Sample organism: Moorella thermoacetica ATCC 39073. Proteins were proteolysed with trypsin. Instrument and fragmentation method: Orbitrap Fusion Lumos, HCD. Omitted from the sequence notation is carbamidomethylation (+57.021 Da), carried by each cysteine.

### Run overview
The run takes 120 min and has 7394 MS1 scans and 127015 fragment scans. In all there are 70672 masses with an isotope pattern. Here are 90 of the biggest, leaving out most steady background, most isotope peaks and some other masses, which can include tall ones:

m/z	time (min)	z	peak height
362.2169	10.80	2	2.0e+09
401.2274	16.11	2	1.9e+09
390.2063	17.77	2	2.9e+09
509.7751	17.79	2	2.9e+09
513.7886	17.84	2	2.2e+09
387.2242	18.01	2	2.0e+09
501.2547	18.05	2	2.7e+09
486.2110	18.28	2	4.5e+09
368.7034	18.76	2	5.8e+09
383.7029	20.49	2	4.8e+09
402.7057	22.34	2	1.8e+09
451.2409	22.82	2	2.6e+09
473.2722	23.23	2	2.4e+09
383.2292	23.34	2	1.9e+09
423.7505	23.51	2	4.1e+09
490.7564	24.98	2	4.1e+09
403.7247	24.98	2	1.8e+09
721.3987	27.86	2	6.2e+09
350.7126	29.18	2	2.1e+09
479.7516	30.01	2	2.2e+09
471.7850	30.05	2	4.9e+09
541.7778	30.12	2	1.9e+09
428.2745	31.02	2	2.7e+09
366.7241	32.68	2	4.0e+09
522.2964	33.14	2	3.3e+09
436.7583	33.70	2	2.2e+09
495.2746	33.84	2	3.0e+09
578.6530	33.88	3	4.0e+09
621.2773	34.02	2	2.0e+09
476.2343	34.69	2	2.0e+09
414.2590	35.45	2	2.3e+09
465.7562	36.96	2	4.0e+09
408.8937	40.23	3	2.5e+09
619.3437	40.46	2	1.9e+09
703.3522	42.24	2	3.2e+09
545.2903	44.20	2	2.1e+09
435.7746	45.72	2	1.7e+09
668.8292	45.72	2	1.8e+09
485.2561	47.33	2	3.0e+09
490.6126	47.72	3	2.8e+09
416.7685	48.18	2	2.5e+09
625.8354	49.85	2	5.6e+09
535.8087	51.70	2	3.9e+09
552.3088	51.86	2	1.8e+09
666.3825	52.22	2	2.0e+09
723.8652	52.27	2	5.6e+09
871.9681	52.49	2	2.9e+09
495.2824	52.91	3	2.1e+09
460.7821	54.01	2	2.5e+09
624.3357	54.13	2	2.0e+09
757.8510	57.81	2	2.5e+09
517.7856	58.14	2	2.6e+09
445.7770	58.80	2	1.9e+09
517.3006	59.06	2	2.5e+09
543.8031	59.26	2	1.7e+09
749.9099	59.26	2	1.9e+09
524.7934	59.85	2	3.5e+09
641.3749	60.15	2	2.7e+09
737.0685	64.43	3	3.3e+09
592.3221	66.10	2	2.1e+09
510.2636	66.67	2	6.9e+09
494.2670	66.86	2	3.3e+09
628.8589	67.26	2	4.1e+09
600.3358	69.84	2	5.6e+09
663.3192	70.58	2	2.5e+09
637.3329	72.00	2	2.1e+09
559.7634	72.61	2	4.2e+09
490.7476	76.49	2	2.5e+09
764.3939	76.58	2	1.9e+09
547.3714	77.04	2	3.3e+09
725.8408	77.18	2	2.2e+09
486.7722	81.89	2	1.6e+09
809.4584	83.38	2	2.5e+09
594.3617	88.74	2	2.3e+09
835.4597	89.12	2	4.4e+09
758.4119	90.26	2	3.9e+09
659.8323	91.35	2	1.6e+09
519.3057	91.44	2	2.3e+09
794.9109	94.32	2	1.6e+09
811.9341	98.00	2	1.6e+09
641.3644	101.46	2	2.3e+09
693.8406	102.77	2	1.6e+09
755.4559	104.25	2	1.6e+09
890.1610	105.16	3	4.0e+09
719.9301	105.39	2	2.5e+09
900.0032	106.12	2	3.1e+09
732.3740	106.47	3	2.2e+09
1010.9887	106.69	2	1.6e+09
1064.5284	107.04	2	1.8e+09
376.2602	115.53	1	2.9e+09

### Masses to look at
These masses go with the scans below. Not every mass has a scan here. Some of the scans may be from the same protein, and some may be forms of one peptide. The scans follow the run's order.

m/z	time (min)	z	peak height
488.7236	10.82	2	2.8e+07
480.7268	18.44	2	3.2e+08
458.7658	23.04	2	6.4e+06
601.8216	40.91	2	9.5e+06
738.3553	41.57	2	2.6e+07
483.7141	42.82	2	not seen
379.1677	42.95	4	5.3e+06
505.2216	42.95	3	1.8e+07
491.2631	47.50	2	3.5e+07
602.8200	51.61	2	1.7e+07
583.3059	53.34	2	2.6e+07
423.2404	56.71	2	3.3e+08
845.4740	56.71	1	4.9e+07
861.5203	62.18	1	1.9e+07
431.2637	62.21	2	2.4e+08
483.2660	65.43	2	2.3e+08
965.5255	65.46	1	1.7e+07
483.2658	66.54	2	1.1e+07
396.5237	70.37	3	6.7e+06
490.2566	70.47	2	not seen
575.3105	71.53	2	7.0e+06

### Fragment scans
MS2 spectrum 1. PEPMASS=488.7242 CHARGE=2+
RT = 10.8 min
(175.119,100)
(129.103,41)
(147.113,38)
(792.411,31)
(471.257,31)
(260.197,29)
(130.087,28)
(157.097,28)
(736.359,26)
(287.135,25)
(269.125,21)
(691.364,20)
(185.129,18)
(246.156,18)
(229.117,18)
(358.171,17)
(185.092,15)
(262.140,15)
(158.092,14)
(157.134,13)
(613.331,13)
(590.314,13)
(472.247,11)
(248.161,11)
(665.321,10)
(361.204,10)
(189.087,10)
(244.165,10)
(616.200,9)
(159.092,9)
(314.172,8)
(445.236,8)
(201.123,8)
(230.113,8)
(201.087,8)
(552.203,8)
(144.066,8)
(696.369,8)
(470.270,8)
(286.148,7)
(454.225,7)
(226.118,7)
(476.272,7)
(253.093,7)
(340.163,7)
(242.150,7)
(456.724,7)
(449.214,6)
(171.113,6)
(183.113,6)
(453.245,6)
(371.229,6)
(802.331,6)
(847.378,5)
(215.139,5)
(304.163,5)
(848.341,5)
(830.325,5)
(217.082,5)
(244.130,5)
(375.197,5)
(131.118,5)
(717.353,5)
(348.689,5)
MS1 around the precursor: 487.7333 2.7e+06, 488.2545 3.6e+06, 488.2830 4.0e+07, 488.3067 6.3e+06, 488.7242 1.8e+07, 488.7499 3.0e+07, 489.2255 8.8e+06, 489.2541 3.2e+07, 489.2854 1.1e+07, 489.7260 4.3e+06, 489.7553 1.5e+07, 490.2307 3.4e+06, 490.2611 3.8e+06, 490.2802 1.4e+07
Possible sequences:
#1 DTM[+15.9949]HDLTK	0.90
Peak annotations: 147.113 is y1, 248.161 is y2, 476.272 is y4, 613.331 is y5, 217.082 is b2, 616.200 is b5, 129.103 is y1-H2O, 130.087 is y1-NH3, 696.369 is y6-CH4SO, 552.203 is b5-CH4SO, 189.087 is a2, 456.724 is prec-CH4SO++

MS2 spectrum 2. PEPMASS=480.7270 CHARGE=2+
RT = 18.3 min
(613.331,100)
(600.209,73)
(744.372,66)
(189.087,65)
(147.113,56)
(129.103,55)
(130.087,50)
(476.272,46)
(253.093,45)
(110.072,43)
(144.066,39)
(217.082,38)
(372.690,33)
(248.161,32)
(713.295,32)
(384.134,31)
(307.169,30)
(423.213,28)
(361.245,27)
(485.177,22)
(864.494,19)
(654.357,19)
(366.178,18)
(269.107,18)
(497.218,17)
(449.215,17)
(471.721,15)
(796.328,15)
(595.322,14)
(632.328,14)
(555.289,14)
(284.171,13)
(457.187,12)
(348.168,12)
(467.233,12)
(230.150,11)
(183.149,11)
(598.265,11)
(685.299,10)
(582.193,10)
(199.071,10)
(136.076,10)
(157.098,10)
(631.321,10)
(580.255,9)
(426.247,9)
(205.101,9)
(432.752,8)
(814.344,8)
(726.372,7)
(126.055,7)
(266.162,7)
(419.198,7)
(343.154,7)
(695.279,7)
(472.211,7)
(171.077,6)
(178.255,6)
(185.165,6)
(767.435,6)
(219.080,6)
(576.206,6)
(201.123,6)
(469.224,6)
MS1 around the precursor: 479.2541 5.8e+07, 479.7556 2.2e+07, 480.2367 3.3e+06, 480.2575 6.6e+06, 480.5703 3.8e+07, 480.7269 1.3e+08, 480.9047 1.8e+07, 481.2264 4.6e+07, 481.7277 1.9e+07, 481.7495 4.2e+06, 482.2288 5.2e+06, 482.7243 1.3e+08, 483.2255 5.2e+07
Compared with scan 1, this peptide measures about 15.99 Da lighter. Recurring here: that scan's b2, y1, y2, y4 and y5. Shifted by that mass: scan 1's b5 to 600.209.
Possible sequences:
#1 DTMHDLTK	0.99
Peak annotations: 147.113 is y1, 248.161 is y2, 361.245 is y3, 476.272 is y4, 613.331 is y5, 307.169 is y5++, 744.372 is y6, 372.690 is y6++, 423.213 is y7++, 217.082 is b2, 485.177 is b4, 600.209 is b5, 713.295 is b6, 814.344 is b7, 129.103 is y1-H2O, 130.087 is y1-NH3, 230.150 is y2-H2O, 595.322 is y5-H2O, 199.071 is b2-H2O, 582.193 is b5-H2O, 695.279 is b6-H2O, 796.328 is b7-H2O, 189.087 is a2, 457.187 is a4, 685.299 is a6, 471.721 is prec-H2O++, 472.211 is prec-NH3++, 253.093 is HD internal, 269.107 is MH internal, 366.178 is HDL internal, 384.134 is MHD internal, 497.218 is MHDL internal, 110.072 is immonium H

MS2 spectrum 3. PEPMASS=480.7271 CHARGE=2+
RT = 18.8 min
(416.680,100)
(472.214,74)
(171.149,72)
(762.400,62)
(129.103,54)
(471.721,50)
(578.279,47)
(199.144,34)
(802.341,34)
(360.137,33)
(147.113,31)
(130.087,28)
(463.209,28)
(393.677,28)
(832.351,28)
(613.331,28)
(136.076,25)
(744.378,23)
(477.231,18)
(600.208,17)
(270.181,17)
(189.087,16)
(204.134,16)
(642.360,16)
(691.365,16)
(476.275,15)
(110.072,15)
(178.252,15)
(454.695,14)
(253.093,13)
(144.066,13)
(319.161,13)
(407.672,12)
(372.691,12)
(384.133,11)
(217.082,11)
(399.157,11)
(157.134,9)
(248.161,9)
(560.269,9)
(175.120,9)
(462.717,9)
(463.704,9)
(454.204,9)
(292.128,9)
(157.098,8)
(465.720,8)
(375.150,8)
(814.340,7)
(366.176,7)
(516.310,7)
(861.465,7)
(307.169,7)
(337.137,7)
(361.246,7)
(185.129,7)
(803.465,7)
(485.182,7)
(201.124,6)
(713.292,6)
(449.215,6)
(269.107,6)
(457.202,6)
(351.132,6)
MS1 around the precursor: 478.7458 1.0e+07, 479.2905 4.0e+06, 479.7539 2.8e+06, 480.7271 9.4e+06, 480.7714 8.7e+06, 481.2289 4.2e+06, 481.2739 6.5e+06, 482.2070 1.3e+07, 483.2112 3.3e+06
The same precursor as scan 2 and at about the same time. The peaks in common include that scan's y1, y2, y3, y4, y5, y5++, y6 and y6++.
Possible sequences:
#1 DTMHDLTK	0.99
Peak annotations: 147.113 is y1, 248.161 is y2, 361.246 is y3, 476.275 is y4, 613.331 is y5, 307.169 is y5++, 744.378 is y6, 372.691 is y6++, 217.082 is b2, 485.182 is b4, 600.208 is b5, 713.292 is b6, 814.340 is b7, 407.672 is b7++, 129.103 is y1-H2O, 130.087 is y1-NH3, 189.087 is a2, 471.721 is prec-H2O++, 472.214 is prec-NH3++, 366.176 is HDL internal, 384.133 is MHD internal, 110.072 is immonium H

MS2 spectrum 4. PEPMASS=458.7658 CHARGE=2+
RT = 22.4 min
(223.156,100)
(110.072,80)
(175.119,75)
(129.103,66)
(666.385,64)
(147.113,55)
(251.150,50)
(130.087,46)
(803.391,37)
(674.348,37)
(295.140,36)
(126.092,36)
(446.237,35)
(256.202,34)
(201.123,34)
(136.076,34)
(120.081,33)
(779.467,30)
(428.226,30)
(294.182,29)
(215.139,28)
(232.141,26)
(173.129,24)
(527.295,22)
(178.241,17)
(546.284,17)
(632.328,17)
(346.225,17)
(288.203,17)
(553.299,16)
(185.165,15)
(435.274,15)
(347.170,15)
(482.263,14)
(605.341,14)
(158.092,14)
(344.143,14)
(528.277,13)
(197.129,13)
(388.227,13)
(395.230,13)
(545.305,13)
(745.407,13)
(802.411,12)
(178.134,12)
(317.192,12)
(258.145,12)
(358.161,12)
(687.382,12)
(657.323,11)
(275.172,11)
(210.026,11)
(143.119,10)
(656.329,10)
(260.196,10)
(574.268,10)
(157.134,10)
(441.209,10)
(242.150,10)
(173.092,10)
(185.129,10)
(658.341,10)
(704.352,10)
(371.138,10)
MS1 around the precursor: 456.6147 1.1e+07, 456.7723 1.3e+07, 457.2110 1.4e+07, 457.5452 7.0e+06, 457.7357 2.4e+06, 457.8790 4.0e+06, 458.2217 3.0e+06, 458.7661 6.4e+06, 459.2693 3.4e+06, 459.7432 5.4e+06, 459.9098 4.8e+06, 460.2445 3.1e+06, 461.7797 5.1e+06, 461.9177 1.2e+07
Possible sequences:
#1 HILASTFK	0.99
Peak annotations: 147.113 is y1, 294.182 is y2, 395.230 is y3, 482.263 is y4, 553.299 is y5, 666.385 is y6, 779.467 is y7, 251.150 is b2, 435.274 is b4, 129.103 is y1-H2O, 130.087 is y1-NH3, 346.225 is b3-H2O, 605.341 is b6-H2O, 223.156 is a2, 110.072 is immonium H, 120.081 is immonium F

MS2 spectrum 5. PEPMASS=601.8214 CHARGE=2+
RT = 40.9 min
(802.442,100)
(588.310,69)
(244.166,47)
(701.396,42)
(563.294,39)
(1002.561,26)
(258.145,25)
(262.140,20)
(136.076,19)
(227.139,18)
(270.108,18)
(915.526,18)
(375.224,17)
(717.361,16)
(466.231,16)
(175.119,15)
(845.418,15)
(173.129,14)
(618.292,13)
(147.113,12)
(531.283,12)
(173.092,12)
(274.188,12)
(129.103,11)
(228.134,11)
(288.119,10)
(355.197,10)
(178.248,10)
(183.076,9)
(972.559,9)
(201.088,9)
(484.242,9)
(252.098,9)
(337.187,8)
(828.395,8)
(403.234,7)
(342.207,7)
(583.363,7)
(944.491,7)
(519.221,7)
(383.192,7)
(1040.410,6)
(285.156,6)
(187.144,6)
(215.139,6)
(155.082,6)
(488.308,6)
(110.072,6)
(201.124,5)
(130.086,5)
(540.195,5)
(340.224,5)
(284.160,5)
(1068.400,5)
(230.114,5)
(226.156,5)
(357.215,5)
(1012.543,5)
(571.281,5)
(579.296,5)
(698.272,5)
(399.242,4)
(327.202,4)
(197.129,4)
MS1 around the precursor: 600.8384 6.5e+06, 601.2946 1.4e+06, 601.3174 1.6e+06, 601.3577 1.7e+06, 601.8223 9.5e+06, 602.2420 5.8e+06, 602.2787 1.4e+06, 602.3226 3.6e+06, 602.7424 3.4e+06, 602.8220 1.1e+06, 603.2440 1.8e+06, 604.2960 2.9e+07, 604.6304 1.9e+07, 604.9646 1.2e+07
Possible sequences:
#1 EASITLGQEVR	0.99
Peak annotations: 175.119 is y1, 274.188 is y2, 403.234 is y3, 531.283 is y4, 588.310 is y5, 701.396 is y6, 802.442 is y7, 915.526 is y8, 1002.561 is y9, 201.088 is b2, 288.119 is b3, 571.281 is y5-NH3, 183.076 is b2-H2O, 270.108 is b3-H2O, 383.192 is b4-H2O, 484.242 is b5-H2O, 173.092 is a2, 173.129 is SI-CO internal, 187.144 is IT-CO internal, 197.129 is IT-H2O internal, 201.124 is SI internal, 215.139 is IT internal

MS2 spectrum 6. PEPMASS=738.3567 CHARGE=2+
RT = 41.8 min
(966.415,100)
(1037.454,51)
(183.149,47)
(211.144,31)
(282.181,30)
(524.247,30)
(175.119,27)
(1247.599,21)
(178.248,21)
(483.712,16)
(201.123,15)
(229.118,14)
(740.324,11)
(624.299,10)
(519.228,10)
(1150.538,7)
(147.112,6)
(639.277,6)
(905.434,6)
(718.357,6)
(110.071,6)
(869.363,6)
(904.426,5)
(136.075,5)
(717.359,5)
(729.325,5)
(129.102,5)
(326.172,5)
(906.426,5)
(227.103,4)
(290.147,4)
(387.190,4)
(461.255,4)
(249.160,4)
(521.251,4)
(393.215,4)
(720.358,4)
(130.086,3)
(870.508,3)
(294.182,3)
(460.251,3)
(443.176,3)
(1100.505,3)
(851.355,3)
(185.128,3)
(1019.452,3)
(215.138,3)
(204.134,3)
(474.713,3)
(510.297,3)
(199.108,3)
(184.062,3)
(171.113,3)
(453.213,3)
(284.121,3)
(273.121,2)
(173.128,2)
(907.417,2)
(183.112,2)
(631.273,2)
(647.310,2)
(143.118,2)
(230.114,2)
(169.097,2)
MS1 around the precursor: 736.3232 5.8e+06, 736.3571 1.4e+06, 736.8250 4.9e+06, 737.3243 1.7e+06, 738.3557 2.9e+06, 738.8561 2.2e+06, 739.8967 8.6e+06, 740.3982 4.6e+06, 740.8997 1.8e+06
Possible sequences:
#1 VEPIAPETDAYDR	0.99
Peak annotations: 175.119 is y1, 290.147 is y2, 453.213 is y3, 524.247 is y4, 639.277 is y5, 740.324 is y6, 869.363 is y7, 966.415 is y8, 483.712 is y8++, 1037.454 is y9, 519.228 is y9++, 1150.538 is y10, 1247.599 is y11, 624.299 is y11++, 229.118 is b2, 326.172 is b3, 510.297 is b5, 273.121 is y2-NH3, 851.355 is y7-H2O, 474.713 is y8-H2O++, 1019.452 is y9-H2O, 201.123 is a2, 169.097 is AP internal, 183.149 is PI-CO internal, 185.128 is IA internal, 199.108 is EP-CO internal, 211.144 is PI internal, 227.103 is EP internal, 282.181 is PIA internal, 443.176 is PETD internal, 136.075 is immonium Y

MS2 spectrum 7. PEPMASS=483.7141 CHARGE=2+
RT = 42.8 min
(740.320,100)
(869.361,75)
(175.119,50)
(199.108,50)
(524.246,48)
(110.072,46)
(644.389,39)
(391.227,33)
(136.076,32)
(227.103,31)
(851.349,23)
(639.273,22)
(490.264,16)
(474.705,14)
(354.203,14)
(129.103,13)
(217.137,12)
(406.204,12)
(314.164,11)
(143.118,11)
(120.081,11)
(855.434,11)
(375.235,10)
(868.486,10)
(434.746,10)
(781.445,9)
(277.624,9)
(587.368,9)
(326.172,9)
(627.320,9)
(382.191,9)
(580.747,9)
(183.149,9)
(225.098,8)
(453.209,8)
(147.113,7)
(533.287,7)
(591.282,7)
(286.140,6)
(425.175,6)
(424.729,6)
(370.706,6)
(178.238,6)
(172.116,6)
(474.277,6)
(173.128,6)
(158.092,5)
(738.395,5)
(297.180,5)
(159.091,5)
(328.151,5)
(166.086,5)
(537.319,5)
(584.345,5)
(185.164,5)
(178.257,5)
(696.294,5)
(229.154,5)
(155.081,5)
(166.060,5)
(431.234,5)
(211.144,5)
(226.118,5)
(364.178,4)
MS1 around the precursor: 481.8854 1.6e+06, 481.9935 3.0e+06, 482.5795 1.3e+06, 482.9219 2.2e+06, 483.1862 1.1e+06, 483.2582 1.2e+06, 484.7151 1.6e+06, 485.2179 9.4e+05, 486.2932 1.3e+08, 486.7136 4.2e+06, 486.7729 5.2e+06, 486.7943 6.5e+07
Against scan 6, the neutral mass is about 509.29 Da lighter. The peaks in common include that scan's y1, y3, y4, y5, y6 and y7.
Possible sequences:
#1 PETDAYDR	0.99
Peak annotations: 175.119 is y1, 453.209 is y3, 524.246 is y4, 639.273 is y5, 740.320 is y6, 869.361 is y7, 227.103 is b2, 328.151 is b3, 158.092 is y1-NH3, 851.349 is y7-H2O, 199.108 is a2, 474.705 is prec-H2O++, 136.076 is immonium Y

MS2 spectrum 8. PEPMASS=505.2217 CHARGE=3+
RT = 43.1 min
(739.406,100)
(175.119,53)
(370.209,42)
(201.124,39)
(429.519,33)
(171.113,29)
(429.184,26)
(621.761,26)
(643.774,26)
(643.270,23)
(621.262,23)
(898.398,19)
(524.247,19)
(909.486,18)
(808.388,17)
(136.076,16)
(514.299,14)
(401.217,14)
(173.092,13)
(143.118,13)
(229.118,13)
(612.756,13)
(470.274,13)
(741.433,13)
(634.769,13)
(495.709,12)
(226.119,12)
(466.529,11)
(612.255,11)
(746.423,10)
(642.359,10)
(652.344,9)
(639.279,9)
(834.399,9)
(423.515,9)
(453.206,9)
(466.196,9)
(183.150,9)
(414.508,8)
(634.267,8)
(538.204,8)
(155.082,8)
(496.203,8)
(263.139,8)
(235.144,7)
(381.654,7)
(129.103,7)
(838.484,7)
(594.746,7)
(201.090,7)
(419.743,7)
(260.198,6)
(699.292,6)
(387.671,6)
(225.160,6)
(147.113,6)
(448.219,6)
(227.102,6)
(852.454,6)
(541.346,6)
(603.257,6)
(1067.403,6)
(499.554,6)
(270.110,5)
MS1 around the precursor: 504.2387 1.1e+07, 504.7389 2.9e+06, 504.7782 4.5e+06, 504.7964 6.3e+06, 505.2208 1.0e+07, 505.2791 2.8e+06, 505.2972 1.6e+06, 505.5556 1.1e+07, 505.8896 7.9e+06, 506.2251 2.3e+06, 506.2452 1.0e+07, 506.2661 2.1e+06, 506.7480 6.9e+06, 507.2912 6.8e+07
Compared with scan 6, the neutral mass is about 37.94 Da heavier. Shared peaks include that scan's b2, y1, y3, y4 and y5. Shifted by that mass, divided by the ion's charge: scan 6's y9++ to 538.204, y11++ to 643.270.
Possible sequences:
#1 VEPIAPETDAYDR with a calcium ion in place of two protons (+37.947 Da) (unlocalised)	0.90
Peak annotations: 175.119 is y1, 453.206 is y3, 524.247 is y4, 639.279 is y5, 538.204 is y9++, 594.746 is y10++, 643.270 is y11++, 429.184 is y11+++, 229.118 is b2, 621.262 is y5-H2O, 634.267 is y11-H2O++, 201.124 is a2, 136.076 is immonium Y, 429.519 is y11+++ isotope, 634.769 is y11-H2O++ isotope, 643.774 is y11++ isotope

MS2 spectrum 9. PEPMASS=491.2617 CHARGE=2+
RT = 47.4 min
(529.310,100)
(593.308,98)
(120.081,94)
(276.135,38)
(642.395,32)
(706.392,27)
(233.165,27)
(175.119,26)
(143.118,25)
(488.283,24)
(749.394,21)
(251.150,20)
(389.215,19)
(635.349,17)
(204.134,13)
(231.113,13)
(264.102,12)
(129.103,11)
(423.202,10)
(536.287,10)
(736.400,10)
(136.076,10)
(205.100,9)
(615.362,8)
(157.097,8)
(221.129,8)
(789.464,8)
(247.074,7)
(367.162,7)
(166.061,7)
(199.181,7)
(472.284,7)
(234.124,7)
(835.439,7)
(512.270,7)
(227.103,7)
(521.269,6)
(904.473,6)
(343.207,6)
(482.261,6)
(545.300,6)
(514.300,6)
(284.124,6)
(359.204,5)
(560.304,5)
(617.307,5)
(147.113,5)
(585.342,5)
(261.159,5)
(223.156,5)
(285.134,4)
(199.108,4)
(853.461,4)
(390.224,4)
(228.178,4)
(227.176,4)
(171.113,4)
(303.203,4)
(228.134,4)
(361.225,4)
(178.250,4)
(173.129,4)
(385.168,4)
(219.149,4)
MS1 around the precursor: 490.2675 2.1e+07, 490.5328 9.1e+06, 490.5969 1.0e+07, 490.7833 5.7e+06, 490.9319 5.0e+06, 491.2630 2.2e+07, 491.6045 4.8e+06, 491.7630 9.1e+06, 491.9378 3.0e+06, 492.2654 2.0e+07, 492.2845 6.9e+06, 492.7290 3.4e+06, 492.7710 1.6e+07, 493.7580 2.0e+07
Possible sequences:
#1 GAFIGLTM[+15.9949]R	0.99
Peak annotations: 175.119 is y1, 423.202 is y3, 536.287 is y4, 593.308 is y5, 706.392 is y6, 853.461 is y7, 276.135 is b3, 389.215 is b4, 359.204 is y3-CH4SO, 529.310 is y5-CH4SO, 642.395 is y6-CH4SO, 789.464 is y7-CH4SO, 361.225 is a4, 482.261 is prec-H2O++, 120.081 is immonium F

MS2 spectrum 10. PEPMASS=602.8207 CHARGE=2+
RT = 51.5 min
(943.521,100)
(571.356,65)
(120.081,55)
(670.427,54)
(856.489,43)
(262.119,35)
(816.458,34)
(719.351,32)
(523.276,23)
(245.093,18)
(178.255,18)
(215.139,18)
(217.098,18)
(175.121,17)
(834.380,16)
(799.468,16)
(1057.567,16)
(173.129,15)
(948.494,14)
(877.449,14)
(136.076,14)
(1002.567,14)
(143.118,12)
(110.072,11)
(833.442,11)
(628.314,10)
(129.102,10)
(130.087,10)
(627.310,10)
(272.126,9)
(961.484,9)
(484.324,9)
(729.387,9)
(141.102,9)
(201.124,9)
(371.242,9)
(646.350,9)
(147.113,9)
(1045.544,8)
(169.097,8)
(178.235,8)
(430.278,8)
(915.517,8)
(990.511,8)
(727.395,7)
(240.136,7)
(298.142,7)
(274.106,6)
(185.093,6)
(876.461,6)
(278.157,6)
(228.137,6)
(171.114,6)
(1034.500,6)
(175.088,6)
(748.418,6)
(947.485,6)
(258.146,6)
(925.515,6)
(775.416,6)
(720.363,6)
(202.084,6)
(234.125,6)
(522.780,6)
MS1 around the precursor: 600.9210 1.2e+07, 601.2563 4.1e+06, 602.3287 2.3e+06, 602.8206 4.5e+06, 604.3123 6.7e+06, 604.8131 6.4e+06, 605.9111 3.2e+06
Possible sequences:
#1 FNSGEVSLRPV	0.99
Peak annotations: 215.139 is y2, 371.242 is y3, 484.324 is y4, 571.356 is y5, 670.427 is y6, 799.468 is y7, 856.489 is y8, 943.521 is y9, 1057.567 is y10, 262.119 is b2, 990.511 is b9, 925.515 is y9-H2O, 245.093 is b2-NH3, 234.125 is a2, 173.129 is SL-CO internal, 201.124 is SL internal, 202.084 is NS internal, 274.106 is SGE internal, 120.081 is immonium F
Further peaks fit a co-eluting peptide: GISIDPSTMGAR [z=2] - 171.114 is b2, 175.121 is y1, 258.146 is b3, 719.351 is y7, 834.380 is y8, 1034.500 is y10

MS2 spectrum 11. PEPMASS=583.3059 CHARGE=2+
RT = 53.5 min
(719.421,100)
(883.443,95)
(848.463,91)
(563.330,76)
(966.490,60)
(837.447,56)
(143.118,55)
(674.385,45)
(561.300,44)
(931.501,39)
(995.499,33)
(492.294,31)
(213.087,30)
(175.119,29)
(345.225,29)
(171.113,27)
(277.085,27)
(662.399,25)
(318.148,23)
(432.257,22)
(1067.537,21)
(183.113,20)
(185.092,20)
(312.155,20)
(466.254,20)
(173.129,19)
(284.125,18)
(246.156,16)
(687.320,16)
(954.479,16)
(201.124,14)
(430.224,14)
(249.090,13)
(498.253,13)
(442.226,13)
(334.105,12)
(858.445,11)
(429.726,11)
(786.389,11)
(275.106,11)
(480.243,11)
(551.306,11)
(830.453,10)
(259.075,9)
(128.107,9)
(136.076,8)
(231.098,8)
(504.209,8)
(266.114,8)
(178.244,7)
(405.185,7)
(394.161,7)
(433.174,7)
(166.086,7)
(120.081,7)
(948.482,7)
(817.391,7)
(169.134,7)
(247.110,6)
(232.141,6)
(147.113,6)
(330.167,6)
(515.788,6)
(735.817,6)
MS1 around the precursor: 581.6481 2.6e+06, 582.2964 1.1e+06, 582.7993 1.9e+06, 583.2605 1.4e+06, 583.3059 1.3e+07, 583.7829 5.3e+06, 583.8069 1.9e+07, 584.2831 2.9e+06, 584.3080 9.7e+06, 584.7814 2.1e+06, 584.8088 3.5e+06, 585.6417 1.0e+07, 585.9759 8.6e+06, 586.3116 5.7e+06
Possible sequences:
#1 AVM[+15.9949]EGVAFGLR	0.99
Peak annotations: 175.119 is y1, 345.225 is y3, 492.294 is y4, 563.330 is y5, 662.399 is y6, 719.421 is y7, 848.463 is y8, 995.499 is y9, 498.253 is y9++, 171.113 is b2, 318.148 is b3, 504.209 is b5, 830.453 is y8-H2O, 931.501 is y9-CH4SO, 466.254 is y9-CH4SO++, 143.118 is a2, 551.306 is prec-CH4SO++, 334.105 is M[+15.9949]EG internal, 433.174 is VM[+15.9949]EG internal, 120.081 is immonium F
Further peaks fit a co-eluting peptide: VTEYLESIGR [z=2] - 201.124 is b2, 232.141 is y2, 330.167 is b3, 432.257 is y4, 561.300 is y5, 674.385 is y6, 837.447 is y7, 966.490 is y8, 1067.537 is y9

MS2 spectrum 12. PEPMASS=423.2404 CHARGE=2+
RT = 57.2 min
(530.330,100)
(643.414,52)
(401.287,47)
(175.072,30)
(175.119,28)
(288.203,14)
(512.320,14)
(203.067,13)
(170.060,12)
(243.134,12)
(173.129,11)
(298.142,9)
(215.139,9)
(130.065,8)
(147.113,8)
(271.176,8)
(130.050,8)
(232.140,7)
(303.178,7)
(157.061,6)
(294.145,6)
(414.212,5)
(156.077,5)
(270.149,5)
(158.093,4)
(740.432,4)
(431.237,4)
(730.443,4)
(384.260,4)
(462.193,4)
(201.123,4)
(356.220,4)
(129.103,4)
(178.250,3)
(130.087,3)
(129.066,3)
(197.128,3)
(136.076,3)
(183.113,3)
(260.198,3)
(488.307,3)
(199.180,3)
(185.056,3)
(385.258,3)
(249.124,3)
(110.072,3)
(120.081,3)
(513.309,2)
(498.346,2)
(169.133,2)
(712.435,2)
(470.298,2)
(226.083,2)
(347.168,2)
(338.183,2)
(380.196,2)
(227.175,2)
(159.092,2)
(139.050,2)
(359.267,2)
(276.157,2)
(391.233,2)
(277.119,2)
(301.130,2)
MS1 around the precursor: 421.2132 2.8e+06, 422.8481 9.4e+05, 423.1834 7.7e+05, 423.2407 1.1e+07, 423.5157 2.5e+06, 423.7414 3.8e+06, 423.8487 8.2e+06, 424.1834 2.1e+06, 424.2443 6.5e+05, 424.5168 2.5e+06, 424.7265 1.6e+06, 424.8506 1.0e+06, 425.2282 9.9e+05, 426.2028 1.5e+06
Possible sequences:
#1 DSLELLR	0.99
Peak annotations: 175.119 is y1, 288.203 is y2, 401.287 is y3, 530.330 is y4, 643.414 is y5, 730.443 is y6, 203.067 is b2, 158.093 is y1-NH3, 271.176 is y2-NH3, 384.260 is y3-NH3, 512.320 is y4-H2O, 712.435 is y6-H2O, 185.056 is b2-H2O, 298.142 is b3-H2O, 175.072 is a2, 173.129 is SL-CO internal, 183.113 is SL-H2O internal, 199.180 is LL-CO internal, 201.123 is SL internal, 215.139 is LE-CO internal, 227.175 is LL internal, 243.134 is LE internal, 356.220 is LEL internal

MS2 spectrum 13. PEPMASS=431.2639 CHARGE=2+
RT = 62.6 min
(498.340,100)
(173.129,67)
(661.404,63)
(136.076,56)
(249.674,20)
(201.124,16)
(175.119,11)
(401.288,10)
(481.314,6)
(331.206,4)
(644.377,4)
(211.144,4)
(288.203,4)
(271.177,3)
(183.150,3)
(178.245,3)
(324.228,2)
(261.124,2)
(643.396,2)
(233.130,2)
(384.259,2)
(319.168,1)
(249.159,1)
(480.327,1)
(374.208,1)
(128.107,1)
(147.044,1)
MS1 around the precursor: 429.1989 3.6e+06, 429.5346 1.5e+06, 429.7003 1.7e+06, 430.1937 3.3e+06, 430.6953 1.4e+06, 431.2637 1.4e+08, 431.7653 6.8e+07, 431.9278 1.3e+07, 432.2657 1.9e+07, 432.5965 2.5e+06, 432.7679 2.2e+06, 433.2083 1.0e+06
Possible sequences:
#1 SLYPLLR	0.99
Peak annotations: 175.119 is y1, 288.203 is y2, 401.288 is y3, 498.340 is y4, 249.674 is y4++, 661.404 is y5, 331.206 is y5++, 201.124 is b2, 271.177 is y2-NH3, 384.259 is y3-NH3, 480.327 is y4-H2O, 481.314 is y4-NH3, 644.377 is y5-NH3, 173.129 is a2, 183.150 is PL-CO internal, 211.144 is PL internal, 233.130 is YP-CO internal, 261.124 is YP internal, 324.228 is PLL internal, 374.208 is LYP internal, 136.076 is immonium Y

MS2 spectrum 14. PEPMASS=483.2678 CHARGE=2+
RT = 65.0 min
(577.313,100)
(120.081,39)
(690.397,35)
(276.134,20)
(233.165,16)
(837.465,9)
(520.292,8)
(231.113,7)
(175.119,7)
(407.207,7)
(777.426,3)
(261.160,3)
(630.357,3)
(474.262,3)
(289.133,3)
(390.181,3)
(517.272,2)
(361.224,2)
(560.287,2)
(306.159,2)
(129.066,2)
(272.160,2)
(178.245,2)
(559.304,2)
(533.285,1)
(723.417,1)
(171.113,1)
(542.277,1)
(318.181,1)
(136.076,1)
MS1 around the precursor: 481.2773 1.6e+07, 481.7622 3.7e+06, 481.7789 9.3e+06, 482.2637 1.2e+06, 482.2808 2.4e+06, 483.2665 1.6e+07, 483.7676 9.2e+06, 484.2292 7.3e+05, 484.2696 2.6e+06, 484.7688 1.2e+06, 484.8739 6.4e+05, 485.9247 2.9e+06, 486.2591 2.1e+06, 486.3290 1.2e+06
Against scan 9, this peptide measures about 15.99 Da lighter. The peaks in common include scan 9's b3 and y1. Shifted by that mass: scan 9's y3 to 407.207, y4 to 520.292, y5 to 577.313, y6 to 690.397, y7 to 837.465.
Possible sequences:
#1 GAFIGLTMR	0.99
Peak annotations: 175.119 is y1, 306.159 is y2, 407.207 is y3, 520.292 is y4, 577.313 is y5, 690.397 is y6, 837.465 is y7, 129.066 is b2, 276.134 is b3, 289.133 is y2-NH3, 390.181 is y3-NH3, 559.304 is y5-H2O, 560.287 is y5-NH3, 474.262 is prec-H2O++, 171.113 is IG internal, 233.165 is FI-CO internal, 261.160 is FI internal, 272.160 is GLT internal, 318.181 is FIG internal, 120.081 is immonium F

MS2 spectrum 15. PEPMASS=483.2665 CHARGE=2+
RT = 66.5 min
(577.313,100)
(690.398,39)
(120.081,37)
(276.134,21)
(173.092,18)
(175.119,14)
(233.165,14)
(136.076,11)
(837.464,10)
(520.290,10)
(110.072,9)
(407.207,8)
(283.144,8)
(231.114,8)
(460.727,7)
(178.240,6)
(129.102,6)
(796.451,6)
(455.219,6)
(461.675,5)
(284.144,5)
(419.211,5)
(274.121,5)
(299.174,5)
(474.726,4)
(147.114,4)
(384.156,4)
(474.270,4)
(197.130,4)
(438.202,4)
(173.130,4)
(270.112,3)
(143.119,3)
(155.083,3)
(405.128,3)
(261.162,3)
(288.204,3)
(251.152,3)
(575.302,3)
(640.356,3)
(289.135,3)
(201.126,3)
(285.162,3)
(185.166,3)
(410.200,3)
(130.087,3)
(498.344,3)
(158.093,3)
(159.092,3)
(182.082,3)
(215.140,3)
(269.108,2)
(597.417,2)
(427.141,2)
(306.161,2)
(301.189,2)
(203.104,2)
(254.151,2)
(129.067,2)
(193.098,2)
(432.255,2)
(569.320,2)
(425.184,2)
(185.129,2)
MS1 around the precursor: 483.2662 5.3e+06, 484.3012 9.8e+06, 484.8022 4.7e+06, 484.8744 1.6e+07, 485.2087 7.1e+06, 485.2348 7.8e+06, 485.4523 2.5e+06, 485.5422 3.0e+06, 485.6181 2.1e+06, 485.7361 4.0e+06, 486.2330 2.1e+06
The same precursor as scan 14. The peaks in common include that scan's b3, y1, y2, y3, y4, y5, y6 and y7.
Possible sequences:
#1 GAFIGLTMR	0.99
Peak annotations: 175.119 is y1, 306.161 is y2, 407.207 is y3, 520.290 is y4, 577.313 is y5, 690.398 is y6, 837.464 is y7, 129.067 is b2, 276.134 is b3, 158.093 is y1-NH3, 289.135 is y2-NH3, 197.130 is LT-H2O internal, 215.140 is LT internal, 233.165 is FI-CO internal, 261.162 is FI internal, 120.081 is immonium F

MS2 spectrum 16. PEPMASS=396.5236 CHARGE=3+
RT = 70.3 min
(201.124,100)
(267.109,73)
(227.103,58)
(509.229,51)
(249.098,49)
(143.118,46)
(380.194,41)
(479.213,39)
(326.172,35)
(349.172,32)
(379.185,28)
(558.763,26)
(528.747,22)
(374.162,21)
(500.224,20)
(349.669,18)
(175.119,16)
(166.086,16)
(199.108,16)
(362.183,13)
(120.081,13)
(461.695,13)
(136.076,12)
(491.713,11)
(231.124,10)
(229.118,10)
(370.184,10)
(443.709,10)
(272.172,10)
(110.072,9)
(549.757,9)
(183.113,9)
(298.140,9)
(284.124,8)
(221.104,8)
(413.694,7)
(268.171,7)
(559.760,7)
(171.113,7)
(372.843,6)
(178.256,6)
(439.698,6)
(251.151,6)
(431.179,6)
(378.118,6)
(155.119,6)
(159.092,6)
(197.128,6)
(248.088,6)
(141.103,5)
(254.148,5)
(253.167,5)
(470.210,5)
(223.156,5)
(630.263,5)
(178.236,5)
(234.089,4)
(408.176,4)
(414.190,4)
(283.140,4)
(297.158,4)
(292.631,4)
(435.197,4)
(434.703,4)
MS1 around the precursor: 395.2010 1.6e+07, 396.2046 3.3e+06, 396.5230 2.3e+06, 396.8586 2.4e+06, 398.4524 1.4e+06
Possible sequences: no confident match

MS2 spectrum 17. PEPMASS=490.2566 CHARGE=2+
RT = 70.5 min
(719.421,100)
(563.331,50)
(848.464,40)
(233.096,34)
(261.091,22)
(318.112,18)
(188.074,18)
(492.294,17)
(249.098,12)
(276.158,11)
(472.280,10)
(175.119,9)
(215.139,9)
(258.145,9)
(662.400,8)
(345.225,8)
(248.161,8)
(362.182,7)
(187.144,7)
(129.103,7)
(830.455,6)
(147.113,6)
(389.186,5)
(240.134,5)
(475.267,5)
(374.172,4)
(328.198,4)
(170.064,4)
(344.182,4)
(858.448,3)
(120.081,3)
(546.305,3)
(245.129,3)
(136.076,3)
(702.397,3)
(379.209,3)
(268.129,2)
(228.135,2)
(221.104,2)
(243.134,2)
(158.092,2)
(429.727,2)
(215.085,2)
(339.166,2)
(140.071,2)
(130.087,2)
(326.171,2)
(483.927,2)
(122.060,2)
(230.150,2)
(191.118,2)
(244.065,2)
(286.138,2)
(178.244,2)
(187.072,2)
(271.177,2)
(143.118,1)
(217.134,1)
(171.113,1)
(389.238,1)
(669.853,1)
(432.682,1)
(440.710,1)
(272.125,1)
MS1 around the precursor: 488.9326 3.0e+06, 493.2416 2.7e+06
Compared with scan 11, the neutral mass is about 186.10 Da lighter. Shared peaks include scan 11's y1, y3, y4, y5, y6, y7 and y8. Moved by the same mass: scan 11's b5 to 318.112 (b3 here).
Possible sequences:
#1 MEGVAFGLR	0.99
Peak annotations: 175.119 is y1, 345.225 is y3, 492.294 is y4, 563.331 is y5, 662.400 is y6, 719.421 is y7, 848.464 is y8, 261.091 is b2, 318.112 is b3, 158.092 is y1-NH3, 271.177 is y2-NH3, 328.198 is y3-NH3, 475.267 is y4-NH3, 546.305 is y5-NH3, 702.397 is y7-NH3, 830.455 is y8-H2O, 233.096 is a2, 143.118 is VA-CO internal, 171.113 is VA internal, 187.072 is EG internal, 228.135 is GVA internal, 268.129 is EGV-H2O internal, 286.138 is EGV internal, 120.081 is immonium F

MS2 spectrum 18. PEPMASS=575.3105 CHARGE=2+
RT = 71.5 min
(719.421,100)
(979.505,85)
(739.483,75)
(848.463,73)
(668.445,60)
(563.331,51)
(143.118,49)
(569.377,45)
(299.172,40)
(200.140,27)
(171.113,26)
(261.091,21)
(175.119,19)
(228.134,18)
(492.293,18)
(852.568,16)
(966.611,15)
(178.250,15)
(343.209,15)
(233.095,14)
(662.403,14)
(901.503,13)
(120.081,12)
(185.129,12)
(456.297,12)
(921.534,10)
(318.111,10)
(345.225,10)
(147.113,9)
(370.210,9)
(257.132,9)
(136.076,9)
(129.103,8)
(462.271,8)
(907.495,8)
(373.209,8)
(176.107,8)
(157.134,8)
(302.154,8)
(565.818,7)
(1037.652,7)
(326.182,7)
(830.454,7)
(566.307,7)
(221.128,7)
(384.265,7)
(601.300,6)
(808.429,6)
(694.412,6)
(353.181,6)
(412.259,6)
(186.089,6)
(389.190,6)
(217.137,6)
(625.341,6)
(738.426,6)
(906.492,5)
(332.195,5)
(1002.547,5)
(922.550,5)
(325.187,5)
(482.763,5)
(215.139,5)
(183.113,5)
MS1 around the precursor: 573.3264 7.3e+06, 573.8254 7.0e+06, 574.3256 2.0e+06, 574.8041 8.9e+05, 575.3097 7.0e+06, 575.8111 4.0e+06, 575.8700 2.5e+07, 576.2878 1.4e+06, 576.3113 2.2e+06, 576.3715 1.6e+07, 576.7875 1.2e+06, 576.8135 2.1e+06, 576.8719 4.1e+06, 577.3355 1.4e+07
Against scan 11, this peptide measures about 15.99 Da lighter. Recurring here: that scan's b2, y1, y3, y4, y5, y6, y7 and y8. Shifted by that mass: scan 11's b3 to 302.154, y9 to 979.505.
Possible sequences:
#1 AVMEGVAFGLR	0.99
Peak annotations: 175.119 is y1, 345.225 is y3, 492.293 is y4, 563.331 is y5, 662.403 is y6, 719.421 is y7, 848.463 is y8, 979.505 is y9, 171.113 is b2, 302.154 is b3, 830.454 is y8-H2O, 143.118 is a2, 566.307 is prec-H2O++, 228.134 is GVA internal, 233.095 is ME-CO internal, 261.091 is ME internal, 318.111 is MEG internal, 120.081 is immonium F
Further peaks fit a co-eluting peptide: IANLAVIIPAR [z=2] - 185.129 is b2, 299.172 is b3, 343.209 is y3, 412.259 is b4, 456.297 is y4, 569.377 is y5, 668.445 is y6, 739.483 is y7, 852.568 is y8, 966.611 is y9, 1037.652 is y10

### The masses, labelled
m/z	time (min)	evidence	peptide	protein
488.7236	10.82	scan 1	DTM[+15.9949]HDLTK	xylB
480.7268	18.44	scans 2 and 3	DTMHDLTK	xylB
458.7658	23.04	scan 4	HILASTFK	xylB
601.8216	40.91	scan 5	EASITLGQEVR	birA
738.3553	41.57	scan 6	VEPIAPETDAYDR	xylB
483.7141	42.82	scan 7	PETDAYDR	xylB
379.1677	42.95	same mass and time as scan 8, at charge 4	VEPIAPETDAYDR and a calcium ion in place of two protons (+37.947 Da), position not fixed by the fragments	xylB
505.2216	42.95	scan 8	VEPIAPETDAYDR + a calcium ion in place of two protons (+37.947 Da) (site open)	xylB
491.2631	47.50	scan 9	GAFIGLTM[+15.9949]R	xylB
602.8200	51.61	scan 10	FNSGEVSLRPV	birA
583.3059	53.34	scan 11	AVM[+15.9949]EGVAFGLR	xylB
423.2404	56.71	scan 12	DSLELLR	xylB
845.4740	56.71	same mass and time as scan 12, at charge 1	DSLELLR	xylB
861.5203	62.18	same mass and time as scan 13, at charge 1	SLYPLLR	xylB
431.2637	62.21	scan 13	SLYPLLR	xylB
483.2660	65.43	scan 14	GAFIGLTMR	xylB
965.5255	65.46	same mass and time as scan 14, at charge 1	GAFIGLTMR	xylB
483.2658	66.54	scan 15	GAFIGLTMR	xylB
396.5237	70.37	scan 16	unlabelled	-
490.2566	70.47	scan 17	MEGVAFGLR	xylB
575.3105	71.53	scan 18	AVMEGVAFGLR	xylB

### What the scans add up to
- Scans 1, 2, 3, 4, 6, 7, 8, 9, 11, 12, 13, 14, 15, 17 and 18: 9 peptides of Xylulose kinase (xylB, Q2RGW8). These scans cover residues 365-373, 382-399, 422-429, 473-485 and 492-506 of its 509 residues.
- Scans 5 and 10: 2 peptides of Bifunctional ligase/repressor BirA (birA, A0AAC9HFH3, Neomoorella thermoacetica). These scans cover residues 321-331 and 364-374 of its 374 residues.